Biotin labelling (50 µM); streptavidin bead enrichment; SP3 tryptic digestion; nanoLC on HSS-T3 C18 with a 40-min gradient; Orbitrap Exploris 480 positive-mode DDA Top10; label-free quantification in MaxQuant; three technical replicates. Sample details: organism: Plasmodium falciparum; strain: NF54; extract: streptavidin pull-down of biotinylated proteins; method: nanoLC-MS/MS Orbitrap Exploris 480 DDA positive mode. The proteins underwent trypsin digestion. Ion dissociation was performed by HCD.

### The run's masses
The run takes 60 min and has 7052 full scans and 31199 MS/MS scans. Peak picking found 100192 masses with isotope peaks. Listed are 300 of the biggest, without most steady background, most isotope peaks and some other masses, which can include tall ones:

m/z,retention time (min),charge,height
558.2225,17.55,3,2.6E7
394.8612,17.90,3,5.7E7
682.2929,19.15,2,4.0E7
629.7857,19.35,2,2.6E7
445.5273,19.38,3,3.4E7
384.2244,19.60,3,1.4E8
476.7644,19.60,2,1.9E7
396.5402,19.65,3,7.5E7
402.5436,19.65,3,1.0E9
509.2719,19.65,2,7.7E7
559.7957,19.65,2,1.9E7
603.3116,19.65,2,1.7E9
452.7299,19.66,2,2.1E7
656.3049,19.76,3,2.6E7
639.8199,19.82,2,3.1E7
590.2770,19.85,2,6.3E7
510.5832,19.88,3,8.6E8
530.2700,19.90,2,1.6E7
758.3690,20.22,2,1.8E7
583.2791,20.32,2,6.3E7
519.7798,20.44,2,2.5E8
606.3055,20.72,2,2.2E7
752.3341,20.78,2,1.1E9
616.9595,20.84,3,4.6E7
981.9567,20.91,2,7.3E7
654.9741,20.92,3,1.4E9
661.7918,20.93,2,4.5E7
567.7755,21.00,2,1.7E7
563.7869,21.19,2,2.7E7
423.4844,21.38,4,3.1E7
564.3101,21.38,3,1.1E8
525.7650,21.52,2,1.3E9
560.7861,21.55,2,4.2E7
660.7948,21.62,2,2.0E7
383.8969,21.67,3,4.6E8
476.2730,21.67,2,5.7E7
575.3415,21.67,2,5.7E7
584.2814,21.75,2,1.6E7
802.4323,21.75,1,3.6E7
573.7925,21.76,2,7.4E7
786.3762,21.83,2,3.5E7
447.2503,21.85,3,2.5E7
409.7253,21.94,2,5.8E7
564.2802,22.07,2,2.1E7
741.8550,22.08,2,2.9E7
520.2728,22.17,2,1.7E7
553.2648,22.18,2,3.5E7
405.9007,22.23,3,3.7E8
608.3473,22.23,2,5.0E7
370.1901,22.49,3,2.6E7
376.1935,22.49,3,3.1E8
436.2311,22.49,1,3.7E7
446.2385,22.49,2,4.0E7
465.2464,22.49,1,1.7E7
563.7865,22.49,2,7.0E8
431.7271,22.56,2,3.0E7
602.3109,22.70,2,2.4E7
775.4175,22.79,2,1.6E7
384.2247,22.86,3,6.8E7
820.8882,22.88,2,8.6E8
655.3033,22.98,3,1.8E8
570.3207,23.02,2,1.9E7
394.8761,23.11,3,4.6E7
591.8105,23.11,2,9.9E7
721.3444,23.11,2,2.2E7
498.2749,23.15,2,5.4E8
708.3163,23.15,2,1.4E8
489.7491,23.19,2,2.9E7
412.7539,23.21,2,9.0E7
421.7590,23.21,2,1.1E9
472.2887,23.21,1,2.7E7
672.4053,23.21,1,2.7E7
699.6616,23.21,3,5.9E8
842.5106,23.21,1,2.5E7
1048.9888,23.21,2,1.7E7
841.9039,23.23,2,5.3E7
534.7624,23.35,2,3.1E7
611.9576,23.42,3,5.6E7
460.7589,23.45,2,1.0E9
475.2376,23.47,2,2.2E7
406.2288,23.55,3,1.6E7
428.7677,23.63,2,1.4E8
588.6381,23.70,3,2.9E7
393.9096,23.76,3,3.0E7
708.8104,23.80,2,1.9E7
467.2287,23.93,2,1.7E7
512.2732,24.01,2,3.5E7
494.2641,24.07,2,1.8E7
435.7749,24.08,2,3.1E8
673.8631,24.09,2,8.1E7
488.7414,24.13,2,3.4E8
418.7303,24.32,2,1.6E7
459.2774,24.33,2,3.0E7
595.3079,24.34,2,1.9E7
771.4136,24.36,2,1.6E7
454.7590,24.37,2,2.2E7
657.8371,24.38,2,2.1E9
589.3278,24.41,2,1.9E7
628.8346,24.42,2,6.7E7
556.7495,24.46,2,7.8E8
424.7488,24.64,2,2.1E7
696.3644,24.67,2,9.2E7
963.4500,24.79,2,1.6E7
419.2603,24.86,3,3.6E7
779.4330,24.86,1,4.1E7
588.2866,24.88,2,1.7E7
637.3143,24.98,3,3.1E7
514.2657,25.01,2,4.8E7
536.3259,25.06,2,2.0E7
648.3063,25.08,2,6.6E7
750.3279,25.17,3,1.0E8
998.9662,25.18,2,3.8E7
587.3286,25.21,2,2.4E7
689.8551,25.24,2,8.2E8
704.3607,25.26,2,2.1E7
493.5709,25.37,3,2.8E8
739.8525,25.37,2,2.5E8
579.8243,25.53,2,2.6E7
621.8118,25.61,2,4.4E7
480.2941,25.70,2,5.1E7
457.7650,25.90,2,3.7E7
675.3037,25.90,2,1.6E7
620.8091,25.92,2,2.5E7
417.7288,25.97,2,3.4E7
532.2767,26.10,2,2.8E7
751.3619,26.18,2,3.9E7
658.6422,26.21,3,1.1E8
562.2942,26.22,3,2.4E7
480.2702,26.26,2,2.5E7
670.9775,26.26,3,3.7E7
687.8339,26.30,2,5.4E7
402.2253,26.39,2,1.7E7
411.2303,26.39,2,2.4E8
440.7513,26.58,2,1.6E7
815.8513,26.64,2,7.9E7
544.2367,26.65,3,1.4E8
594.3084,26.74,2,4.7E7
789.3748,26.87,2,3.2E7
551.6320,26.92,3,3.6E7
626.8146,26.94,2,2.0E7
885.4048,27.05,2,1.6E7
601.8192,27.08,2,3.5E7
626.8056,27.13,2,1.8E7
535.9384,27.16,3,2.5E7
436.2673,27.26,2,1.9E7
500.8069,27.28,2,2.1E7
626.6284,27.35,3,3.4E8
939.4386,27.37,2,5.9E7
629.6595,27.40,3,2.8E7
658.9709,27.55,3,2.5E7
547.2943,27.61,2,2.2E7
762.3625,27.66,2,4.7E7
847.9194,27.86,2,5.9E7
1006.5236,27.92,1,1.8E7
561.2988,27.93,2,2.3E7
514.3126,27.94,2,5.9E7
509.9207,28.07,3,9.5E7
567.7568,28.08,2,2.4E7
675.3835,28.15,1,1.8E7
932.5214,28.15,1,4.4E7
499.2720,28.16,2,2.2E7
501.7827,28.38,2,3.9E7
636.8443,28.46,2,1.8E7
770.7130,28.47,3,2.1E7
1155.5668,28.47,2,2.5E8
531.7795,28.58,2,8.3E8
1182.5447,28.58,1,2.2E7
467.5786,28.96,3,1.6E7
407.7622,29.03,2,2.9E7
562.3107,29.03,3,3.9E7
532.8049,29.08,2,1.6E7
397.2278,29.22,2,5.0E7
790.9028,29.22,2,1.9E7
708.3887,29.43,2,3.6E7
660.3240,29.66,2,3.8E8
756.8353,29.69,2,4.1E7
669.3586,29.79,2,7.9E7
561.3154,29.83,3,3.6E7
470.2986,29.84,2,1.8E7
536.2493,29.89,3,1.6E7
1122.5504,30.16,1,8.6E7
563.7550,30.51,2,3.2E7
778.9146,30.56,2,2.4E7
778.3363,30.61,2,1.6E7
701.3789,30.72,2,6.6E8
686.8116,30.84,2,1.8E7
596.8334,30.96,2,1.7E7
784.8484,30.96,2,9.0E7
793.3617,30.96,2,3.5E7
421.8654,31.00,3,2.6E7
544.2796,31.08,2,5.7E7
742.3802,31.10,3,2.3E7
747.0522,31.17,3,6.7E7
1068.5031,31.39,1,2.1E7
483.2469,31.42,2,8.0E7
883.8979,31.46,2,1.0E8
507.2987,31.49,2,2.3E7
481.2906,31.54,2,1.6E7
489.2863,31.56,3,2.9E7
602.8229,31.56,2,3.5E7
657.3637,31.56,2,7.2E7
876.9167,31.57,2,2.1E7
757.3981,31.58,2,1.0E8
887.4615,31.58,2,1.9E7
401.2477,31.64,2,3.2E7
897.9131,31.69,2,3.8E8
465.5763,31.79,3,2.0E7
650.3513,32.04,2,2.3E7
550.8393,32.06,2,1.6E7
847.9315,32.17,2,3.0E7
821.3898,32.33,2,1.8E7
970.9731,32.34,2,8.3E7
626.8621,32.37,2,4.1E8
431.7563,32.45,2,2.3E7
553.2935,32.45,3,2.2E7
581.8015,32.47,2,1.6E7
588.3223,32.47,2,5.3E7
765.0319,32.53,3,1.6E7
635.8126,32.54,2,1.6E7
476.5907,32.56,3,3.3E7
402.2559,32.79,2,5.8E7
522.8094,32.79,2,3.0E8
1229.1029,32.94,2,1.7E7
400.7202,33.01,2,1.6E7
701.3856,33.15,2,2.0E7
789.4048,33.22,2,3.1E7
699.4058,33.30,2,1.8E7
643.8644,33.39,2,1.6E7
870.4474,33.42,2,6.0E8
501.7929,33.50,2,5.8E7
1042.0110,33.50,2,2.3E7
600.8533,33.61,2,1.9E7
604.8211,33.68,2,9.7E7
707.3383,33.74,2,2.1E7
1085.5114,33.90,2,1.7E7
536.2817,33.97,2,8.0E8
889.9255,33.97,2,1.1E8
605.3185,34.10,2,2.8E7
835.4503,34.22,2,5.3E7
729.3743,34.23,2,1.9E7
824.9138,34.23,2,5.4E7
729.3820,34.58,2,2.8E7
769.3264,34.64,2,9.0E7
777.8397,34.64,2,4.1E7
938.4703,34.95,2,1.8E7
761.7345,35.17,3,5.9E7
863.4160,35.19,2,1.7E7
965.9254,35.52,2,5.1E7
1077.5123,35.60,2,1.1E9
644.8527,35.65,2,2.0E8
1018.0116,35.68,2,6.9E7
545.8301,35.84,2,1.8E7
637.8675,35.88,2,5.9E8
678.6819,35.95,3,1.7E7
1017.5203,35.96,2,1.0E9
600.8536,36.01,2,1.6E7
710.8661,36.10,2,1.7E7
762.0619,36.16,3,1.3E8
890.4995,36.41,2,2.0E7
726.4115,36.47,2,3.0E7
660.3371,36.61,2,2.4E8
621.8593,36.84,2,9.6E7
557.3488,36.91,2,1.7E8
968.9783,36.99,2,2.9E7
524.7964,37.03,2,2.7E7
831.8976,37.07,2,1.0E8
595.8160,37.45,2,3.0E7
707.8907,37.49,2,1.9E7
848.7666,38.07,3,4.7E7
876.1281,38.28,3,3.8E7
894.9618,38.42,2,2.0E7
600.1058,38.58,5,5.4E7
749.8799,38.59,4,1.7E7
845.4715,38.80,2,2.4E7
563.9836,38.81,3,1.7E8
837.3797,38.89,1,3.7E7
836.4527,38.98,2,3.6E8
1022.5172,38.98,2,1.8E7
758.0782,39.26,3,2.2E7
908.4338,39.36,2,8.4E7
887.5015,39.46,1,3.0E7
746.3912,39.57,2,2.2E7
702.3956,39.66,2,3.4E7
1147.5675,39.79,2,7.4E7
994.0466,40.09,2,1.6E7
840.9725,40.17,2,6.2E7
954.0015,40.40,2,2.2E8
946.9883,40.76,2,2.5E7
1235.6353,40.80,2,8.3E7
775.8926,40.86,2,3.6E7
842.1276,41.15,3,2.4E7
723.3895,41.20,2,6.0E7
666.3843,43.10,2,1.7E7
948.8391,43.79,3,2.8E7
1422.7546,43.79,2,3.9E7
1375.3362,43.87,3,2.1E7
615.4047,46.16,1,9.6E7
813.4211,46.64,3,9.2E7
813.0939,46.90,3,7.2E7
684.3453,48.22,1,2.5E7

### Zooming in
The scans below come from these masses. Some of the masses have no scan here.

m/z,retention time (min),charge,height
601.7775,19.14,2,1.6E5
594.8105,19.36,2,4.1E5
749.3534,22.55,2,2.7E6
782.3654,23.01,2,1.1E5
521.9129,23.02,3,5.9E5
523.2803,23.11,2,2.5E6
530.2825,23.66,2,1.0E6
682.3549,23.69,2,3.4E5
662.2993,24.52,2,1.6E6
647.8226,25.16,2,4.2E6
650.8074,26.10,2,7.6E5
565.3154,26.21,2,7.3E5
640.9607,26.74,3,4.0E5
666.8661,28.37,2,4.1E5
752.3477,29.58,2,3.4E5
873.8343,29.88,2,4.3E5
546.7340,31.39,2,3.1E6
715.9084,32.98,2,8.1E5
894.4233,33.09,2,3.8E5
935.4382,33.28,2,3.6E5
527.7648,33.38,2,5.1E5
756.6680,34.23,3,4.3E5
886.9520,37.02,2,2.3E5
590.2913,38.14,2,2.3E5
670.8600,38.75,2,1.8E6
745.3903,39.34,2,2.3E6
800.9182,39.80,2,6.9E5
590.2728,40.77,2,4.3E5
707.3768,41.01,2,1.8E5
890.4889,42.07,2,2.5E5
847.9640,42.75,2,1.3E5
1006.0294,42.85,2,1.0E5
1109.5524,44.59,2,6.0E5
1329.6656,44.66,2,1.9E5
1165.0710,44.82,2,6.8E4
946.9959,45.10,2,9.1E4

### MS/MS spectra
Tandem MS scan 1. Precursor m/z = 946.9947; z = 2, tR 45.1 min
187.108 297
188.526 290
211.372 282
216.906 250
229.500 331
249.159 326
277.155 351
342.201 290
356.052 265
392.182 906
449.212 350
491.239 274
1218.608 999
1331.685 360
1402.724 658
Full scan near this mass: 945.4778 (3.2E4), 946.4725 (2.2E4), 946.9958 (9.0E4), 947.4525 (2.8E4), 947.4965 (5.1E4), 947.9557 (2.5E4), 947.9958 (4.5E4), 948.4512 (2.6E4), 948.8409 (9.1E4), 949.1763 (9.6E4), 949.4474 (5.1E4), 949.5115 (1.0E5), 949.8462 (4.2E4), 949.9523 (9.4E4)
Sequence: LYDVAITEDELEELLK
Conf.: fairly confident, 90%
Not ruled out: none
Fragment assignments:
m/z 249.159: a2
m/z 277.155: b2
m/z 392.182: b3
m/z 1218.608: y10
m/z 1331.685: y11
m/z 1402.724: y12

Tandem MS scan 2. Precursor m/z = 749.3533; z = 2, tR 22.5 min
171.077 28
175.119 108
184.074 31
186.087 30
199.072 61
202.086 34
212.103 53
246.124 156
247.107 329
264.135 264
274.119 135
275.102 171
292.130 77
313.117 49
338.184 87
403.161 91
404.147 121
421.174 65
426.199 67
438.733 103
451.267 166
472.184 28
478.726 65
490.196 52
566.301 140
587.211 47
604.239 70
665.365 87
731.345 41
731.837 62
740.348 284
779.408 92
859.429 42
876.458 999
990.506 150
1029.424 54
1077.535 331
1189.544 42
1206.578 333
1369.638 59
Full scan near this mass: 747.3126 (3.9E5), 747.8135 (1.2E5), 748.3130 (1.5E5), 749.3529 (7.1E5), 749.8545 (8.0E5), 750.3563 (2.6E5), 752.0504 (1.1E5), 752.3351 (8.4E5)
Sequence: QYESNPNVDIYR
Conf.: confident, 99%
Not ruled out: none
Fragment assignments:
m/z 175.119: y1
m/z 212.103: internal NP
m/z 264.135: a2
m/z 274.119: b2-18
m/z 275.102: b2-17
m/z 292.130: b2
m/z 338.184: y2
m/z 403.161: b3-18
m/z 404.147: b3-17
m/z 421.174: b3
m/z 426.199: internal PNVD
m/z 438.733: y7^2
m/z 451.267: y3
m/z 490.196: b4-18
m/z 566.301: y4
m/z 604.239: b5-18
m/z 665.365: y5
m/z 740.348: precursor-18^2
m/z 779.408: y6
m/z 859.429: y7-17
m/z 876.458: y7
m/z 990.506: y8
m/z 1029.424: b9-18
m/z 1077.535: y9
m/z 1189.544: y10-17
m/z 1206.578: y10
m/z 1369.638: y11

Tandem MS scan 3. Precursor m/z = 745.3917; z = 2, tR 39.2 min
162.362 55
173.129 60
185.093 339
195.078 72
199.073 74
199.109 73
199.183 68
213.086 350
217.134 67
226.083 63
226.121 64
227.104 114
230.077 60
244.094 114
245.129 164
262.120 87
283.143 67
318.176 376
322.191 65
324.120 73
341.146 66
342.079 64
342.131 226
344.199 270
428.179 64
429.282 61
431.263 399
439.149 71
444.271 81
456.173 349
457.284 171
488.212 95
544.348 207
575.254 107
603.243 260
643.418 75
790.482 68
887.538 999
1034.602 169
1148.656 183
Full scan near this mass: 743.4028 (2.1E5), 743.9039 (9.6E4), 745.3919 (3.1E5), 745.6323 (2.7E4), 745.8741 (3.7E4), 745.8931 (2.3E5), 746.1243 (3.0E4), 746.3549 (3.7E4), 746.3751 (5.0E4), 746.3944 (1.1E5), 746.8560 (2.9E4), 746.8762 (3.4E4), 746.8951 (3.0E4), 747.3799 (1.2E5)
Sequence: DPENFPFVIIGNK
Conf.: confident, 99%
Not ruled out: none
Fragment assignments:
m/z 185.093: a2
m/z 195.078: b2-18
m/z 199.109: internal PE-28
m/z 213.086: b2
m/z 217.134: internal FP-28
m/z 226.083: internal EN-18
m/z 227.104: internal PE
m/z 244.094: internal EN
m/z 245.129: internal FP
m/z 262.120: internal NF
m/z 318.176: y3
m/z 324.120: b3-18
m/z 341.146: internal PEN
m/z 342.131: b3
m/z 344.199: internal PFV
m/z 428.179: a4
m/z 431.263: y4
m/z 439.149: b4-17
m/z 444.271: y8^2
m/z 456.173: b4
m/z 457.284: internal PFVI
m/z 488.212: internal PENF
m/z 544.348: y5
m/z 603.243: b5
m/z 643.418: y6
m/z 790.482: y7
m/z 887.538: y8
m/z 1034.602: y9
m/z 1148.656: y10

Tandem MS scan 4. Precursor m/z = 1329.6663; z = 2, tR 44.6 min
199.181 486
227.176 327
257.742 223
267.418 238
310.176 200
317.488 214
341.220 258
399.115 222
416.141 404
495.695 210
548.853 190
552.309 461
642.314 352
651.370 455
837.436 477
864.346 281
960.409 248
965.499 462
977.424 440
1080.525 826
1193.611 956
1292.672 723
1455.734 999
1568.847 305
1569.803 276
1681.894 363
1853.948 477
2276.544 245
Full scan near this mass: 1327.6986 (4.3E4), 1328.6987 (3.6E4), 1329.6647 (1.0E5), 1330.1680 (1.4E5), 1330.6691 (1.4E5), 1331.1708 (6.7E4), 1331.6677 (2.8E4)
Sequence: IINEGDYGDLLYVIDQGEVEIYK
Conf.: confident, 99%
Not ruled out: none
Fragment assignments:
m/z 199.181: a2
m/z 227.176: b2
m/z 310.176: y2
m/z 341.220: b3
m/z 416.141: internal NEGD
m/z 552.309: y4
m/z 642.314: b6
m/z 651.370: y5
m/z 837.436: y7
m/z 960.409: b9-17
m/z 965.499: y8
m/z 977.424: b9
m/z 1080.525: y9
m/z 1193.611: y10
m/z 1292.672: y11
m/z 1455.734: y12
m/z 1568.847: y13
m/z 1681.894: y14
m/z 1853.948: y16

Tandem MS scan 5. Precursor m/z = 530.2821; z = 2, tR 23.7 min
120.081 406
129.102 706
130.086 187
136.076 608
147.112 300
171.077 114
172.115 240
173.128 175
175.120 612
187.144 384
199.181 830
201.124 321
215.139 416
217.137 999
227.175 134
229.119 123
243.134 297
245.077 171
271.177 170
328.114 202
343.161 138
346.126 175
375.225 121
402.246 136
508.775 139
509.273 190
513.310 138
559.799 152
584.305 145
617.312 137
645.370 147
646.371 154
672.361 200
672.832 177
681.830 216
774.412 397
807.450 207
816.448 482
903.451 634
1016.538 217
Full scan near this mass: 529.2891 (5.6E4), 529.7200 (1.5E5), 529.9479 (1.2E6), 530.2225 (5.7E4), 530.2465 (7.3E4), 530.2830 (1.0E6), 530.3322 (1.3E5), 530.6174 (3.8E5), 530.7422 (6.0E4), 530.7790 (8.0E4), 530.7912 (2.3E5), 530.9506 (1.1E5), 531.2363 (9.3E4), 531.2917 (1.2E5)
Sequence: KDEERNIR
Conf.: fairly confident, 90%
Not ruled out: none
Fragment assignments:
m/z 175.120: y1
m/z 271.177: y2-17
m/z 402.246: y3
m/z 816.448: y6
Apparently also in the isolation window: ILEDTLEEDKNIR, 3+, precursor 529.95. Ions: b2 227.175, y5 645.370, y6 774.412, y7 903.451, y8 1016.538

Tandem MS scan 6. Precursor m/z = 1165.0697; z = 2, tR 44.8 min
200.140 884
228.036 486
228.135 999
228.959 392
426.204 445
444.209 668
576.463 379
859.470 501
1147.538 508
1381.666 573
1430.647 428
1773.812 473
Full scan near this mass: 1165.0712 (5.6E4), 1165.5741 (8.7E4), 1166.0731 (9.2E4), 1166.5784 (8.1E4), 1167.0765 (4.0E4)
Sequence: NLDTLYDIYNNMDEIELLK
Conf.: tentative, 60%
Not ruled out: none
Fragment assignments:
m/z 200.140: a2
m/z 228.135: b2
m/z 426.204: b4-18
m/z 444.209: b4
m/z 859.470: y7
m/z 1381.666: y11

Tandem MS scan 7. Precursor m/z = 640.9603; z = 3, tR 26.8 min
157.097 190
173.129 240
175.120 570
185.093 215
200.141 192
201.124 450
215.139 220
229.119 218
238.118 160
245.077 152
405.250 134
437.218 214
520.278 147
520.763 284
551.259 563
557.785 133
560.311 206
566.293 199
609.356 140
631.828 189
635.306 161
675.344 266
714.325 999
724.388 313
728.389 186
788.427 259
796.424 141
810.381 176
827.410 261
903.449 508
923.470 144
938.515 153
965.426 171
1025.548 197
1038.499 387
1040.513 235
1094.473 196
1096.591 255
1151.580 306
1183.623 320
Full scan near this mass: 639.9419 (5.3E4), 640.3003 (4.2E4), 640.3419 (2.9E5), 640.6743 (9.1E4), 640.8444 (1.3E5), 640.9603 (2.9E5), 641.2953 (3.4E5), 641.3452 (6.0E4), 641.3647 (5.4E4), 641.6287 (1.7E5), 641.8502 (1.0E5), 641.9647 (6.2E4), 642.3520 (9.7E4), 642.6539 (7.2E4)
Sequence: KYIDDQSDELYNFDR
Conf.: confident, 99%
Not ruled out: none
Fragment assignments:
m/z 175.120: y1
m/z 405.250: b3
m/z 437.218: y3
m/z 520.278: b4
m/z 551.259: y4
m/z 635.306: b5
m/z 714.325: y5
m/z 810.381: y6-17
m/z 827.410: y6
m/z 965.426: b8
m/z 1094.473: b9
Apparently also in the isolation window: EVVHTVTLHDIDAINSR, 3+, precursor 640.34. Ions: b2 229.119, b5 566.293, y6 675.344, y7 788.427, y9 1040.513

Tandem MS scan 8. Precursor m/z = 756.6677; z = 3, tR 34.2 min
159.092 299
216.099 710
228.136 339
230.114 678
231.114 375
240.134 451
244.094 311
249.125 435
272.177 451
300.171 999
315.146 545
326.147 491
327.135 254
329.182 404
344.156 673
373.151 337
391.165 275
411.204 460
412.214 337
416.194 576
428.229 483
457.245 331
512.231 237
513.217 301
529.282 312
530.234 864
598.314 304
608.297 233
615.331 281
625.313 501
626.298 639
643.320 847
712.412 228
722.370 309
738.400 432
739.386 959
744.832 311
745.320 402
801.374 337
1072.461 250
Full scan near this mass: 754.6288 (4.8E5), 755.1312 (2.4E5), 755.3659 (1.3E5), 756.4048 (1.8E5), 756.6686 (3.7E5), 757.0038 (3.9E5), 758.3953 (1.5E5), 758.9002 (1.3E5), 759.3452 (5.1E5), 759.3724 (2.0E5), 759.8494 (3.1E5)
Sequence: EFNEFISSLEDEAHQNAC(cam)K
Conf.: tentative, 60%
Not ruled out: none
Fragment assignments:
m/z 249.125: a2
m/z 373.151: b3-18
m/z 391.165: b3
m/z 744.832: y13^2
m/z 801.374: y14^2
m/z 1072.461: y9

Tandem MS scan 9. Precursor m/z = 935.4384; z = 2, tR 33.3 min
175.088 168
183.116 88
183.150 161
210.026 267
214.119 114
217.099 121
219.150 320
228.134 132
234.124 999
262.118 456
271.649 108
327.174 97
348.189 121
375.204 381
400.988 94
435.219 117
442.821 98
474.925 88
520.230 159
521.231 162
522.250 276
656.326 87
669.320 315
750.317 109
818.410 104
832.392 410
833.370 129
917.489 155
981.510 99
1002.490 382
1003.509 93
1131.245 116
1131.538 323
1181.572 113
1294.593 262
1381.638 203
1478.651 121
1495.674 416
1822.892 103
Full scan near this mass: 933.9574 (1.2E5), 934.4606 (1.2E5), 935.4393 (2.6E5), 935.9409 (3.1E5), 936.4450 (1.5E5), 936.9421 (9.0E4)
Sequence: NFINSYEGIYFSSSNK
Conf.: confident, 99%
Not ruled out: none
Fragment assignments:
m/z 228.134: internal IN
m/z 234.124: a2
m/z 262.118: b2
m/z 348.189: y3
m/z 375.204: b3
m/z 435.219: y4
m/z 522.250: y5
m/z 669.320: y6
m/z 832.392: y7
m/z 1002.490: y9
m/z 1131.538: y10
m/z 1294.593: y11
m/z 1381.638: y12
m/z 1478.651: y13-17
m/z 1495.674: y13

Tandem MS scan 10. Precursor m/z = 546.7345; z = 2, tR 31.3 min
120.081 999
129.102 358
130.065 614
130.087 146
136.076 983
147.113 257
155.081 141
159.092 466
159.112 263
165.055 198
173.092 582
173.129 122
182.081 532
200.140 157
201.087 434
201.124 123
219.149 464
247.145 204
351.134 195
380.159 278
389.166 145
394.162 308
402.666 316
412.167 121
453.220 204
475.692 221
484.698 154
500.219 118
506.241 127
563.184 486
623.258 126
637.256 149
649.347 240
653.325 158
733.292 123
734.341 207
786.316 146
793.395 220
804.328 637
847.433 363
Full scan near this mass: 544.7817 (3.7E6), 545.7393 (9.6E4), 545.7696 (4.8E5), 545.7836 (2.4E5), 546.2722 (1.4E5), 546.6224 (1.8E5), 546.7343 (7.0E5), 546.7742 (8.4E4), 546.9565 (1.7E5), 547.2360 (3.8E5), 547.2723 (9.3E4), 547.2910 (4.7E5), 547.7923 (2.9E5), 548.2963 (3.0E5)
Sequence: no reliable match

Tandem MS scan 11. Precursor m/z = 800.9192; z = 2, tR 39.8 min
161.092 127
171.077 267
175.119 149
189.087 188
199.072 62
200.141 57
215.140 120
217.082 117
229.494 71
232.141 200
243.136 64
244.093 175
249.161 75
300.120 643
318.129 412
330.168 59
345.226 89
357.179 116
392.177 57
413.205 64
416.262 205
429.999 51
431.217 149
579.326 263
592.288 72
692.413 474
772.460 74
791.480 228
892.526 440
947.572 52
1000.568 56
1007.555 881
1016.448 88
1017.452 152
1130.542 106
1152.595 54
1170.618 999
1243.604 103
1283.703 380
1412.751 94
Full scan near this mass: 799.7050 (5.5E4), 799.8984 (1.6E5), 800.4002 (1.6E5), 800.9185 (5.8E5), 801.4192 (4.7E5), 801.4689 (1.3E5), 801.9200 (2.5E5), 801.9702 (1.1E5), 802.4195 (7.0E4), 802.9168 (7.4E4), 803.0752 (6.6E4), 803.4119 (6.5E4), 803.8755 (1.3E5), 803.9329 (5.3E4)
Sequence: TSELYDTVLYAIGR
Conf.: confident, 99%
Not ruled out: none
Fragment assignments:
m/z 161.092: a2
m/z 171.077: b2-18
m/z 175.119: y1
m/z 189.087: b2
m/z 199.072: internal SE-18
m/z 215.140: internal EL-28
m/z 217.082: internal SE
m/z 232.141: y2
m/z 243.136: internal EL
m/z 300.120: b3-18
m/z 318.129: b3
m/z 330.168: internal SEL
m/z 345.226: y3
m/z 413.205: b4-18
m/z 416.262: y4
m/z 431.217: b4
m/z 579.326: y5
m/z 692.413: y6
m/z 791.480: y7
m/z 892.526: y8
m/z 1007.555: y9
m/z 1152.595: y10-18
m/z 1170.618: y10
m/z 1283.703: y11
m/z 1412.751: y12

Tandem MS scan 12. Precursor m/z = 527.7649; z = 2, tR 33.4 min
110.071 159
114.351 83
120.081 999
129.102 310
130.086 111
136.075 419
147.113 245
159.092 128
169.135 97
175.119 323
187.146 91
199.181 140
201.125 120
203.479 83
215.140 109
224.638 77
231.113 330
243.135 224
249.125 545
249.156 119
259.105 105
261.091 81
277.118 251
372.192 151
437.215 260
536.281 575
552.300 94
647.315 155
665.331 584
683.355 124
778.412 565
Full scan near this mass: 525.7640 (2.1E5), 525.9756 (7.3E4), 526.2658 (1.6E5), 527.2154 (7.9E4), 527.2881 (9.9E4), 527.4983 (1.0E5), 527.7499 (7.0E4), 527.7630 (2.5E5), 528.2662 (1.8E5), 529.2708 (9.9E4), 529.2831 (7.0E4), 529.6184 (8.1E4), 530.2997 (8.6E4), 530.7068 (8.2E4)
Sequence: EFLEVFDR
Conf.: confident, 99%
Not ruled out: none
Fragment assignments:
m/z 120.081: imm(F)
m/z 175.119: y1
m/z 215.140: internal LE-28
m/z 243.135: internal LE
m/z 249.125: a2
m/z 259.105: b2-18
m/z 277.118: b2
m/z 372.192: b3-18
m/z 437.215: y3
m/z 536.281: y4
m/z 647.315: y5-18
m/z 665.331: y5
m/z 778.412: y6

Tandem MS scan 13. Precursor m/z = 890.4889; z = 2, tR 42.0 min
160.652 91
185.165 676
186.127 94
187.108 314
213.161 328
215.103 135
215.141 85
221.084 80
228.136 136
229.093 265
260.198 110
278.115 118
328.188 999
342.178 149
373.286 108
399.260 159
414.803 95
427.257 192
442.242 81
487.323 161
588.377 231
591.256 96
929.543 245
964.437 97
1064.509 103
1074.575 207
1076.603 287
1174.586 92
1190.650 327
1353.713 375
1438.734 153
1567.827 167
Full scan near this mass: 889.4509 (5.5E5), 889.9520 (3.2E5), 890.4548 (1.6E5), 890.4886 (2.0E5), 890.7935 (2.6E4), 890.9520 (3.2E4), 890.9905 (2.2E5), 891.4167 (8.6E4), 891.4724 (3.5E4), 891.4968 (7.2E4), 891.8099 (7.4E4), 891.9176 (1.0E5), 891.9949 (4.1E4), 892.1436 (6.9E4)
Sequence: LVDVYNFNNITNLIK
Conf.: confident, 99%
Not ruled out: none
Fragment assignments:
m/z 185.165: a2
m/z 187.108: internal VD-28
m/z 213.161: b2
m/z 215.103: internal VD
m/z 215.141: internal IT
m/z 228.136: internal NI
m/z 229.093: internal NN
m/z 260.198: y2
m/z 278.115: internal YN
m/z 328.188: b3
m/z 342.178: internal NNI
m/z 373.286: y3
m/z 399.260: a4
m/z 427.257: b4
m/z 487.323: y4
m/z 588.377: y5
m/z 929.543: y8
m/z 1076.603: y9
m/z 1174.586: b10-18
m/z 1190.650: y10
m/z 1353.713: y11
m/z 1567.827: y13

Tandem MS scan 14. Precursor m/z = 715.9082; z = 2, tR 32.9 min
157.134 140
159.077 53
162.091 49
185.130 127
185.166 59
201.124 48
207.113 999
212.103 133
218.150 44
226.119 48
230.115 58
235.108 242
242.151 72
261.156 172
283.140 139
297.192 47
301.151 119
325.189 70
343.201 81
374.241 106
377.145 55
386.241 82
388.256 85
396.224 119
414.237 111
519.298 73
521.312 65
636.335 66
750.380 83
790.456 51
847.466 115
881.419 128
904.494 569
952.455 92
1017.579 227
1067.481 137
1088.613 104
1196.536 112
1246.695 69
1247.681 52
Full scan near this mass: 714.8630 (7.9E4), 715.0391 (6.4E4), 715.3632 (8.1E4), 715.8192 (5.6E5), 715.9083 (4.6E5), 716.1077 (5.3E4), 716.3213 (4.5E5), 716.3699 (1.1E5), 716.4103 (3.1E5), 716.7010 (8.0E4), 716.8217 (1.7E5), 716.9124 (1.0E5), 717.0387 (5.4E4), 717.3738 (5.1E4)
Sequence: IAGTAIGGGTLMGLAK
Conf.: confident, 99%
Not ruled out: none
Fragment assignments:
m/z 157.134: a2
m/z 159.077: internal GT
m/z 185.130: b2
m/z 201.124: y2-17
m/z 212.103: internal AGT-18
m/z 218.150: y2
m/z 230.115: internal AGT
m/z 242.151: b3
m/z 301.151: internal AGTA
m/z 325.189: b4-18
m/z 343.201: b4
m/z 386.241: a5
m/z 388.256: y4
m/z 396.224: b5-18
m/z 414.237: b5
m/z 519.298: y5
m/z 790.456: y8
m/z 847.466: y9
m/z 904.494: y10
m/z 1017.579: y11
m/z 1088.613: y12
m/z 1246.695: y14

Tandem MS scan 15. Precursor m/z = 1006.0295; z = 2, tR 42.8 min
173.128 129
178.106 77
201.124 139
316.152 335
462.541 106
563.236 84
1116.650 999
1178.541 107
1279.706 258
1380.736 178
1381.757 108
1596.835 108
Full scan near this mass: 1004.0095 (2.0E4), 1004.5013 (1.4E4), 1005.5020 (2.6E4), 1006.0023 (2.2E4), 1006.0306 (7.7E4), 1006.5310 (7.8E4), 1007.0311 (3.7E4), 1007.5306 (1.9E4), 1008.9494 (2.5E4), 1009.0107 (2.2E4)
Sequence: SLDVDTTYPYLINEVLR
Conf.: fairly confident, 90%
Not ruled out: none
Fragment assignments:
m/z 173.128: a2
m/z 201.124: b2
m/z 316.152: b3
m/z 1116.650: y9
m/z 1279.706: y10
m/z 1596.835: y13

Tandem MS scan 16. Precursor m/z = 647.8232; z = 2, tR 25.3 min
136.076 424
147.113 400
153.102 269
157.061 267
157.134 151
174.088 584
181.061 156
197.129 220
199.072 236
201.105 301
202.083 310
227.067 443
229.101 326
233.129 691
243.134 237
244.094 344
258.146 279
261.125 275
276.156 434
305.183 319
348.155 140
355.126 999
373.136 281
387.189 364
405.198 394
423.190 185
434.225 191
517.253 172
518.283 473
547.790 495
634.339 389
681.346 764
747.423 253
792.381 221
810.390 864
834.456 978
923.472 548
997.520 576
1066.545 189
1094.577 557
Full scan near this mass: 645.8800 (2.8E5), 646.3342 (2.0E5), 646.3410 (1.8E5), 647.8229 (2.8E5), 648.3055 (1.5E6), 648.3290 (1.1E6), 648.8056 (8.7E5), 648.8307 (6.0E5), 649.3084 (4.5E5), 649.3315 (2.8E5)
Sequence: PMIEVTYQGEK
Conf.: doubtful, 30%
Not ruled out: none
Fragment assignments:
m/z 136.076: imm(Y)
m/z 147.113: y1
m/z 201.105: a2
m/z 229.101: b2
m/z 258.146: y2-18
m/z 276.156: y2
m/z 1066.545: y9

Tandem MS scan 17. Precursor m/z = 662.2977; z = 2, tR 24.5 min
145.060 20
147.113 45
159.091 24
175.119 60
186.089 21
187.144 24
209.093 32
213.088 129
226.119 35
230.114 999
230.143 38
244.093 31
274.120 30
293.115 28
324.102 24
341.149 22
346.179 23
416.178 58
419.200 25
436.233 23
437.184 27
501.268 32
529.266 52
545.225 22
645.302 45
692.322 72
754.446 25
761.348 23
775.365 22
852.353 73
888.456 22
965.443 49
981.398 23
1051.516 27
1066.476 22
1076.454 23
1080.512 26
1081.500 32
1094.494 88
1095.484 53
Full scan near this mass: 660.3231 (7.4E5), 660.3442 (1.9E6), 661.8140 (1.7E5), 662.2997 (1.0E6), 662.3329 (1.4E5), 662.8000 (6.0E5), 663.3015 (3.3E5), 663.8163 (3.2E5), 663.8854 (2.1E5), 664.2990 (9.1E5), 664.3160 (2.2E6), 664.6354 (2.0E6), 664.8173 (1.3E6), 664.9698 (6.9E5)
Sequence: DKGDIYC(cam)IEPN
Conf.: confident, 99%
Not ruled out: none
Fragment assignments:
m/z 213.088: y2-17
m/z 226.119: b2-18
m/z 230.114: y2
m/z 274.120: internal C(cam)I
m/z 324.102: internal YC(cam)
m/z 341.149: y3-18
m/z 416.178: b4
m/z 437.184: internal IYC(cam)
m/z 501.268: a5
m/z 529.266: b5
m/z 692.322: b6
m/z 852.353: b7
m/z 965.443: b8
m/z 1076.454: b9-18
m/z 1094.494: b9

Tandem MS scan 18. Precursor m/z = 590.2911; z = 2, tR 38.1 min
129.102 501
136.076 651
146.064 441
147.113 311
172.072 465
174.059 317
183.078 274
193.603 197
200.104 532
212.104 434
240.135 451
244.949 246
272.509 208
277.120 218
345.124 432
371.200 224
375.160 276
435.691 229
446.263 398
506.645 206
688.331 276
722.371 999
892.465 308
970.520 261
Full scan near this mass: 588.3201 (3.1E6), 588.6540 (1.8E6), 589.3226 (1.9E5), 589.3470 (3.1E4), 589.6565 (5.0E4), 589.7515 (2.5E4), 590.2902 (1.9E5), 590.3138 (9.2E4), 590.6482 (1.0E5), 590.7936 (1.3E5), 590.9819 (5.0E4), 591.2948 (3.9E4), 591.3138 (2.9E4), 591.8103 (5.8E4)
Sequence: (ac)-MNGIFEGIEK
Conf.: confident, 99%
Not ruled out: none
Fragment assignments:
m/z 129.102: y1-18
m/z 146.064: a1
m/z 147.113: y1
m/z 174.059: b1
m/z 345.124: b3
m/z 446.263: y4
m/z 722.371: y6

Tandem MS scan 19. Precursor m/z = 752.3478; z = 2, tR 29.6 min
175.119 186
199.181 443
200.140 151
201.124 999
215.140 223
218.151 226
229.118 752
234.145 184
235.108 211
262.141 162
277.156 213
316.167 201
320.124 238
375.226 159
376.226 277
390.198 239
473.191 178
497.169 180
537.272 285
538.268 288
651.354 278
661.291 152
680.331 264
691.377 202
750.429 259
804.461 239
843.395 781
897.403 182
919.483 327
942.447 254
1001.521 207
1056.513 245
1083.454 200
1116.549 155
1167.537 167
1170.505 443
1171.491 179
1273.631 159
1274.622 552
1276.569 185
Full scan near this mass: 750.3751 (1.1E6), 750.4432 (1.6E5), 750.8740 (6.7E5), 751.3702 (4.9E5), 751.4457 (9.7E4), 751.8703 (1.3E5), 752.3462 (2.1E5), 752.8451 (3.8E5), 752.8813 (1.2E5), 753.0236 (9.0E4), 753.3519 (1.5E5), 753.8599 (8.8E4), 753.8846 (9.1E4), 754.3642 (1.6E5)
Sequence: DGFQNVYSMDISK
Conf.: confident, 99%
Not ruled out: none
Fragment assignments:
m/z 234.145: y2
m/z 320.124: b3
m/z 497.169: internal YSMD
m/z 661.291: b6
m/z 680.331: y6
m/z 843.395: y7
m/z 1056.513: y9
m/z 1167.537: y10-17

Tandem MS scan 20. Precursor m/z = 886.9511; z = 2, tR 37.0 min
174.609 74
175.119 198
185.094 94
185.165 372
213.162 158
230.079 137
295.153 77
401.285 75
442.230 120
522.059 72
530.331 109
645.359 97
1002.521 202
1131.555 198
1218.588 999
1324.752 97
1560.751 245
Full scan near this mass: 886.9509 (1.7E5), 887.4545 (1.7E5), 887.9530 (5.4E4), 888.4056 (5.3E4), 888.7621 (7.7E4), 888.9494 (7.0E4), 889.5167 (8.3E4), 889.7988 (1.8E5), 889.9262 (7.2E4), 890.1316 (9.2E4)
Sequence: LVDNISEDEIDELIR
Conf.: confident, 99%
Not ruled out: none
Fragment assignments:
m/z 175.119: y1
m/z 185.165: a2
m/z 213.162: b2
m/z 230.079: internal DN
m/z 401.285: y3
m/z 442.230: b4
m/z 530.331: y4
m/z 645.359: y5
m/z 1002.521: y8
m/z 1131.555: y9
m/z 1218.588: y10
m/z 1560.751: y13

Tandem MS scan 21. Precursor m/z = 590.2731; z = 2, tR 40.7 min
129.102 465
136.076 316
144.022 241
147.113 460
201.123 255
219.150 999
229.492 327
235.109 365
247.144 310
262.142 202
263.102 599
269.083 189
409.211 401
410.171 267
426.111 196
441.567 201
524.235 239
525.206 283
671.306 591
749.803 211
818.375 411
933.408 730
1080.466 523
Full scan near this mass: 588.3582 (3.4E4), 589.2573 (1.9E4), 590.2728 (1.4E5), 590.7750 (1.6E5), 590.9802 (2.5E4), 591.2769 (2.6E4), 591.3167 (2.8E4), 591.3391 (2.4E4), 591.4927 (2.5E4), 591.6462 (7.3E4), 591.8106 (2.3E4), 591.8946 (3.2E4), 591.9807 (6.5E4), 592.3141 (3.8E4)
Sequence: VFDFFDFDK
Conf.: confident, 99%
Not ruled out: none
Fragment assignments:
m/z 129.102: y1-18
m/z 147.113: y1
m/z 219.150: a2
m/z 235.109: internal FD-28
m/z 247.144: b2
m/z 262.142: y2
m/z 263.102: internal FD
m/z 409.211: y3
m/z 410.171: internal FDF
m/z 524.235: y4
m/z 671.306: y5
m/z 818.375: y6
m/z 933.408: y7
m/z 1080.466: y8

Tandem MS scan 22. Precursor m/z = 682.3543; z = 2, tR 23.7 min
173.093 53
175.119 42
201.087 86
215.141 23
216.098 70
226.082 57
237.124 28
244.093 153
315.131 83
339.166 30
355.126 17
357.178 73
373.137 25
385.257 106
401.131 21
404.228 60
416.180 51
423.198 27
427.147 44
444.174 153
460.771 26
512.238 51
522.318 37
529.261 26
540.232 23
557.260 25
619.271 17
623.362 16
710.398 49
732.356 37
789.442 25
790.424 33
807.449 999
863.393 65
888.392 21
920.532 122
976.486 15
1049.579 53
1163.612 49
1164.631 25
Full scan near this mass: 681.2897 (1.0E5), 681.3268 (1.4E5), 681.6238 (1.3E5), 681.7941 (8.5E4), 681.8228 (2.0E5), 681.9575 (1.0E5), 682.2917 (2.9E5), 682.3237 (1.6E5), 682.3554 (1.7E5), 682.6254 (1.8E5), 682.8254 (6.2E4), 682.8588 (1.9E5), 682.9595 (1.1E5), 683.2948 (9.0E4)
Sequence: AENELPSTHPIR
Conf.: confident, 99%
Not ruled out: none
Fragment assignments:
m/z 173.093: a2
m/z 175.119: y1
m/z 201.087: b2
m/z 216.098: internal EN-28
m/z 226.082: internal EN-18
m/z 244.093: internal EN
m/z 315.131: b3
m/z 339.166: internal NEL-18
m/z 355.126: internal ENE-18
m/z 357.178: internal NEL
m/z 373.137: internal ENE
m/z 385.257: y3
m/z 404.228: y7^2
m/z 416.180: a4
m/z 423.198: internal PSTH
m/z 427.147: b4-17
m/z 444.174: b4
m/z 460.771: y8^2
m/z 522.318: y4
m/z 529.261: a5
m/z 540.232: b5-17
m/z 557.260: b5
m/z 623.362: y5
m/z 710.398: y6
m/z 789.442: y7-18
m/z 790.424: y7-17
m/z 807.449: y7
m/z 920.532: y8
m/z 1049.579: y9
m/z 1163.612: y10

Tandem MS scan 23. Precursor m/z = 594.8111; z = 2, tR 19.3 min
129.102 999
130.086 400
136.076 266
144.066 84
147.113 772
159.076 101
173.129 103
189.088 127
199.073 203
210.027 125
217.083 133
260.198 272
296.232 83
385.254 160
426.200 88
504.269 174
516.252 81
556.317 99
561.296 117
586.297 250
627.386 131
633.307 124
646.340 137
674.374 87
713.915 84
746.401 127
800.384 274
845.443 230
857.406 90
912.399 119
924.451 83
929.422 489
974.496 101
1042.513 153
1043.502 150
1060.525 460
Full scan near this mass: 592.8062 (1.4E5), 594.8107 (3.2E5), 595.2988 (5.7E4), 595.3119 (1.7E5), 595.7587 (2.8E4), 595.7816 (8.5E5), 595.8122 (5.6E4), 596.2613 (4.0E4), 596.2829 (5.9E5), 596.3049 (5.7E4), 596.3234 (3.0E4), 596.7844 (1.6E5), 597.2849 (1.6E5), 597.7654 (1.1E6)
Sequence: KGEQLEDELK
Conf.: confident, 99%
Not ruled out: none
Fragment assignments:
m/z 129.102: y1-18
m/z 130.086: y1-17
m/z 147.113: y1
m/z 260.198: y2
m/z 426.200: b4-17
m/z 504.269: y4
m/z 556.317: b5
m/z 586.297: precursor-17^2
m/z 633.307: y5
m/z 746.401: y6
m/z 800.384: b7
m/z 912.399: b8-17
m/z 929.422: b8
m/z 1042.513: b9
m/z 1043.502: y9-17
m/z 1060.525: y9

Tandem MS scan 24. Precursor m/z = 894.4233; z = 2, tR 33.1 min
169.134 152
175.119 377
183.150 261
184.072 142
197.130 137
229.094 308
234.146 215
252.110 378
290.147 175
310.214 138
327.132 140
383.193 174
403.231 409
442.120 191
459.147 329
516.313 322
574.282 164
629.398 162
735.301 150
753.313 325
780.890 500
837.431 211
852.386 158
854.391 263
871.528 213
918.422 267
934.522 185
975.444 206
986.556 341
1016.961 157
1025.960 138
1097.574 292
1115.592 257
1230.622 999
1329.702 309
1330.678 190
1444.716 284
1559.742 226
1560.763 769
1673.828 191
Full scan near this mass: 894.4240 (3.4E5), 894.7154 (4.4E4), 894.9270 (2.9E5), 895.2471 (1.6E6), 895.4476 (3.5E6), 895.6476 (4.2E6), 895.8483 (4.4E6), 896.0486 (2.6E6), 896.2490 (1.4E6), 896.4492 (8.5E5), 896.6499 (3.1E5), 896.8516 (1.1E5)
Sequence: NNDDVDEDELLIIDR
Conf.: confident, 99%
Not ruled out: none
Fragment assignments:
m/z 175.119: y1
m/z 229.094: b2
m/z 290.147: y2
m/z 403.231: y3
m/z 442.120: b4-17
m/z 459.147: b4
m/z 516.313: y4
m/z 629.398: y5
m/z 871.528: y7
m/z 986.556: y8
m/z 1097.574: y9-18
m/z 1115.592: y9
m/z 1230.622: y10
m/z 1329.702: y11
m/z 1444.716: y12
m/z 1559.742: y13

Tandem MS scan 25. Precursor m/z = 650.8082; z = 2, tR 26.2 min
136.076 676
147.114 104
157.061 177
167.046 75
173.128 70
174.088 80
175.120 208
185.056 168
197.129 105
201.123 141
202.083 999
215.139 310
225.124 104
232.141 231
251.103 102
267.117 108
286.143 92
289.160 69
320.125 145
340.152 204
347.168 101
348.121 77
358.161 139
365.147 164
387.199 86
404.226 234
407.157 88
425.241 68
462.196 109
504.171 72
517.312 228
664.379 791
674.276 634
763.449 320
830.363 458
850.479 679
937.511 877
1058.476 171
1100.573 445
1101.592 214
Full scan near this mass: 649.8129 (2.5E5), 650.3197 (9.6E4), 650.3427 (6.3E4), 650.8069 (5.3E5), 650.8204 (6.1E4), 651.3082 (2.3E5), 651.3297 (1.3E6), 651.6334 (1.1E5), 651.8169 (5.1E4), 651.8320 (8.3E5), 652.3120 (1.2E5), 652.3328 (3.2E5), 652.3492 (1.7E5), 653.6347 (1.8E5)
Sequence: EIDIGVPDDN(deam)GR
Conf.: confident, 99%
Not ruled out: none
Fragment assignments:
m/z 175.120: y1
m/z 215.139: a2
m/z 225.124: b2-18
m/z 232.141: y2
m/z 286.143: internal DIG
m/z 340.152: b3-18
m/z 347.168: y3
m/z 358.161: b3
m/z 462.196: y4
m/z 674.276: y6
m/z 830.363: y8
m/z 1058.476: y10

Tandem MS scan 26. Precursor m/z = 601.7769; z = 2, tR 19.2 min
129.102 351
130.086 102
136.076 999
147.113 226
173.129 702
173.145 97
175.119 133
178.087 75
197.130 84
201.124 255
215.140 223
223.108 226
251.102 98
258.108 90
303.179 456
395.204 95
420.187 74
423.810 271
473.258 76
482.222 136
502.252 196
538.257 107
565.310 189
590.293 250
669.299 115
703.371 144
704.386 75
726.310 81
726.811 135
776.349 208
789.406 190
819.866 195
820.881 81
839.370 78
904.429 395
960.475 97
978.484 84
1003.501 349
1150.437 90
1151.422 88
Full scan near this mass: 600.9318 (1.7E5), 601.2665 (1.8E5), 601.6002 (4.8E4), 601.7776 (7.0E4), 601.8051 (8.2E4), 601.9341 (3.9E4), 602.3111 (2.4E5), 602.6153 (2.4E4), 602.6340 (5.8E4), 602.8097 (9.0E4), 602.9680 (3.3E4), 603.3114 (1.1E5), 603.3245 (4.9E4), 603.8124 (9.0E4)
Sequence: not identified

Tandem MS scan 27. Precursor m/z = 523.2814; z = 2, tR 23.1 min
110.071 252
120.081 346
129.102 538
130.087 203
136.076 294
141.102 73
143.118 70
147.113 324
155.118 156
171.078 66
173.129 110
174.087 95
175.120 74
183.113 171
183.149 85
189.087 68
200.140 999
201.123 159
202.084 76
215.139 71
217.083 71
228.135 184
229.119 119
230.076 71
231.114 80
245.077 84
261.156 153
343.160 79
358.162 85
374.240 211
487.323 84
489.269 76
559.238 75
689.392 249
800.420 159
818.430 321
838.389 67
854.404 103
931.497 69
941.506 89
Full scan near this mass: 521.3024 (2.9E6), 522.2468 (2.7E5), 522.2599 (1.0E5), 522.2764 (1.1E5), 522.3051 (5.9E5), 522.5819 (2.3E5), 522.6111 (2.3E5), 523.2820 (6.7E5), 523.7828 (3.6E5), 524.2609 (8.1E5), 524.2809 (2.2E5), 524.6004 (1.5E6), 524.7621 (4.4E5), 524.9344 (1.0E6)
Sequence: NIESIDNIK
Conf.: fairly confident, 85%
Not ruled out: NILSEDINK (doubtful, 10%)
Fragment assignments for the leading candidate:
m/z 129.102: y1-18
m/z 130.087: y1-17
m/z 147.113: y1
m/z 173.129: internal SI-28
m/z 183.113: internal SI-18
m/z 189.087: internal ES-28
m/z 200.140: a2
m/z 201.123: internal SI
m/z 202.084: internal DN-28
m/z 217.083: internal ES
m/z 228.135: b2
m/z 229.119: internal ID
m/z 230.076: internal DN
m/z 343.160: internal IDN
m/z 374.240: y3
m/z 489.269: y4
m/z 689.392: y6
m/z 800.420: y7-18
m/z 818.430: y7

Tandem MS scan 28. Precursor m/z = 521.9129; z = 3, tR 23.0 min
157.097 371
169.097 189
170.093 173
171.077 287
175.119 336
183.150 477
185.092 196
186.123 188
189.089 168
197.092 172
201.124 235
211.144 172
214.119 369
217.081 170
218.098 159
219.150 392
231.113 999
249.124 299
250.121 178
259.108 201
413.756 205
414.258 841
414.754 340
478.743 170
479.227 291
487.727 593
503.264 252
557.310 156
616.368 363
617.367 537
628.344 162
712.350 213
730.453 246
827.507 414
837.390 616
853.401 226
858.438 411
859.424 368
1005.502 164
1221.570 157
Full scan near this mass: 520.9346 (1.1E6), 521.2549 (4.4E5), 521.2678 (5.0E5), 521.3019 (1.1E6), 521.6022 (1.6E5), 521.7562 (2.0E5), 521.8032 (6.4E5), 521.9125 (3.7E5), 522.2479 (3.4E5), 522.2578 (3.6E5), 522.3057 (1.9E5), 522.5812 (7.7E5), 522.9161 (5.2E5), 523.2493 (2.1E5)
Sequence: EFEALHGNENTFR
Conf.: fairly confident, 90%
Not ruled out: none
Fragment assignments:
m/z 175.119: y1
m/z 249.124: a2
m/z 259.108: b2-18
m/z 487.727: y8^2
m/z 837.390: y7

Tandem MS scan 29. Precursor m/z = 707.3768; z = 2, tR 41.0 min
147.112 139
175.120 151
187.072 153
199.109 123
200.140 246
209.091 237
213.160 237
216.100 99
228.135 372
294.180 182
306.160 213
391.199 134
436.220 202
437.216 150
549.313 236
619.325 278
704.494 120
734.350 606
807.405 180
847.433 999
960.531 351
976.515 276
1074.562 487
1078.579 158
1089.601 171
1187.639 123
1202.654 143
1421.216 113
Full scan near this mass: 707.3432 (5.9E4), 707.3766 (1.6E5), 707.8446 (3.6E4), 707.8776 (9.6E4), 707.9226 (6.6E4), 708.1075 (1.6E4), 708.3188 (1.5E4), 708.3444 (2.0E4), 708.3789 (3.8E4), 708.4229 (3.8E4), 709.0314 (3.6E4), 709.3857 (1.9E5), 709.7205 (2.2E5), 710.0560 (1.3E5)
Sequence: EPINIIDALEMR
Conf.: confident, 99%
Not ruled out: none
Fragment assignments:
m/z 175.120: y1
m/z 187.072: internal DA
m/z 199.109: a2
m/z 200.140: internal IN-28
m/z 209.091: b2-18
m/z 228.135: internal IN
m/z 306.160: y2
m/z 436.220: b4-18
m/z 619.325: y5
m/z 734.350: y6
m/z 847.433: y7
m/z 960.531: y8
m/z 1074.562: y9
m/z 1187.639: y10

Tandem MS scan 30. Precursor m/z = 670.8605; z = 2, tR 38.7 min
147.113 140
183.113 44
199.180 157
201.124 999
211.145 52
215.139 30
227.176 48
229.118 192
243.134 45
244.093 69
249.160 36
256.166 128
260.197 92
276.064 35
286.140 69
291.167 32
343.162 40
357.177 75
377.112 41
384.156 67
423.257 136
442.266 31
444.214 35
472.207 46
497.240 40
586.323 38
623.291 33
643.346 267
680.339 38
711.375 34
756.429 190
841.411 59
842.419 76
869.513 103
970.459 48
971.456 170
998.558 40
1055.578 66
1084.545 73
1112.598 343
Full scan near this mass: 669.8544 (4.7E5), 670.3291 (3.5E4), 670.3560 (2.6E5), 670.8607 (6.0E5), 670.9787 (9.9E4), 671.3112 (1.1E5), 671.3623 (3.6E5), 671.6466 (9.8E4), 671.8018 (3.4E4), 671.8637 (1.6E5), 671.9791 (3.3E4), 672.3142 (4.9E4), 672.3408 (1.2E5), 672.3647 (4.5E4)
Sequence: DLGGELLGYYIK
Conf.: confident, 99%
Not ruled out: none
Fragment assignments:
m/z 147.113: y1
m/z 199.180: internal LL-28
m/z 201.124: a2
m/z 215.139: internal EL-28
m/z 227.176: internal LL
m/z 229.118: b2
m/z 243.134: internal EL
m/z 244.093: internal GGE
m/z 260.197: y2
m/z 286.140: b3
m/z 343.162: b4
m/z 357.177: internal LGGE
m/z 384.156: internal GYY
m/z 423.257: y3
m/z 472.207: b5
m/z 497.240: internal LGYY
m/z 586.323: y4
m/z 643.346: y5
m/z 756.429: y6
m/z 869.513: y7
m/z 998.558: y8
m/z 1055.578: y9
m/z 1112.598: y10

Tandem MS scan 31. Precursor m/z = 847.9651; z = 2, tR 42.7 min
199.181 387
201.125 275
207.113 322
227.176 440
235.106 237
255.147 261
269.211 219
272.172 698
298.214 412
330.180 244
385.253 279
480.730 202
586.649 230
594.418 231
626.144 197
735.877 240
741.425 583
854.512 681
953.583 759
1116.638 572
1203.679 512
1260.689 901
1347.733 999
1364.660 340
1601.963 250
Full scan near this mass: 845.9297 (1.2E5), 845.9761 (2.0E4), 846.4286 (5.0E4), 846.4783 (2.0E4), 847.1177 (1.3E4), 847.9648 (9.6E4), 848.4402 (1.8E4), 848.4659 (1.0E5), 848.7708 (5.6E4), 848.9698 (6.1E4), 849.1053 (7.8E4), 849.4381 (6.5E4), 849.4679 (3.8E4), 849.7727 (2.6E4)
Sequence: FSISGSYVLDQILPR
Conf.: confident, 99%
Not ruled out: none
Fragment assignments:
m/z 199.181: internal IL-28
m/z 201.125: internal SI
m/z 207.113: a2
m/z 227.176: internal IL
m/z 235.106: b2
m/z 255.147: y2-17
m/z 272.172: y2
m/z 330.180: b3-18
m/z 385.253: y3
m/z 741.425: y6
m/z 854.512: y7
m/z 953.583: y8
m/z 1116.638: y9
m/z 1203.679: y10
m/z 1260.689: y11
m/z 1347.733: y12

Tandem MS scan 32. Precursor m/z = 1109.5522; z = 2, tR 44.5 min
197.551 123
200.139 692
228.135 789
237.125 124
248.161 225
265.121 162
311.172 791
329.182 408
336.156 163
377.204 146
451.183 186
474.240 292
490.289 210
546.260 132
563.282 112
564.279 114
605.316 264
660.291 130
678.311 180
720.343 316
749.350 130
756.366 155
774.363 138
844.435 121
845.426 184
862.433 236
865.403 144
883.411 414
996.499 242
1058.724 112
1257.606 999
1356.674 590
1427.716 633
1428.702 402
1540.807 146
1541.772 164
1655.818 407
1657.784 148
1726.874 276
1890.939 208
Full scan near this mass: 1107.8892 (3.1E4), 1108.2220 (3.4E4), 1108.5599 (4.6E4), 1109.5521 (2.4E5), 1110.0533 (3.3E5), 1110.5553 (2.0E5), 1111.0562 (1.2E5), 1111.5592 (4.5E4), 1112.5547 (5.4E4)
Sequence: not identified

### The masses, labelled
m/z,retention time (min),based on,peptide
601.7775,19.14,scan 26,unassigned
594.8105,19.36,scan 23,KGEQLEDELK
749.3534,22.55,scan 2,QYESNPNVDIYR
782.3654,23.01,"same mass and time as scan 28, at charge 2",EFEALHGNENTFR
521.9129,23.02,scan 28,EFEALHGNENTFR
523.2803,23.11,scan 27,NIESIDNIK
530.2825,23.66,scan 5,KDEERNIR
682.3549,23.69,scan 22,AENELPSTHPIR
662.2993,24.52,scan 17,DKGDIYC(cam)IEPN
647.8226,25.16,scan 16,PMIEVTYQGEK (only a guess)
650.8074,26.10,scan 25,EIDIGVPDDN(deam)GR
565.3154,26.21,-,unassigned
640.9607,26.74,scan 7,KYIDDQSDELYNFDR
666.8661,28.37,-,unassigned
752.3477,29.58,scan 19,DGFQNVYSMDISK
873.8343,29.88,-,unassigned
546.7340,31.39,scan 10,unassigned
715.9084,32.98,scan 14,IAGTAIGGGTLMGLAK
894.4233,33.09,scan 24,NNDDVDEDELLIIDR
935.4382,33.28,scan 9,NFINSYEGIYFSSSNK
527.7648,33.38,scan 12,EFLEVFDR
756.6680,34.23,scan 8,EFNEFISSLEDEAHQNAC(cam)K (uncertain)
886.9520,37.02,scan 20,LVDNISEDEIDELIR
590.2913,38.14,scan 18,(ac)-MNGIFEGIEK
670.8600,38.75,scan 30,DLGGELLGYYIK
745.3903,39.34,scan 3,DPENFPFVIIGNK
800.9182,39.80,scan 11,TSELYDTVLYAIGR
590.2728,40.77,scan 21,VFDFFDFDK
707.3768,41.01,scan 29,EPINIIDALEMR
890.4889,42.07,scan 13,LVDVYNFNNITNLIK
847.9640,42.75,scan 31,FSISGSYVLDQILPR
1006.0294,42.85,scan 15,SLDVDTTYPYLINEVLR
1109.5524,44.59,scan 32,unassigned
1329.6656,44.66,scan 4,IINEGDYGDLLYVIDQGEVEIYK
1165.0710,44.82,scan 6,NLDTLYDIYNNMDEIELLK (uncertain)
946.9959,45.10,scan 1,LYDVAITEDELEELLK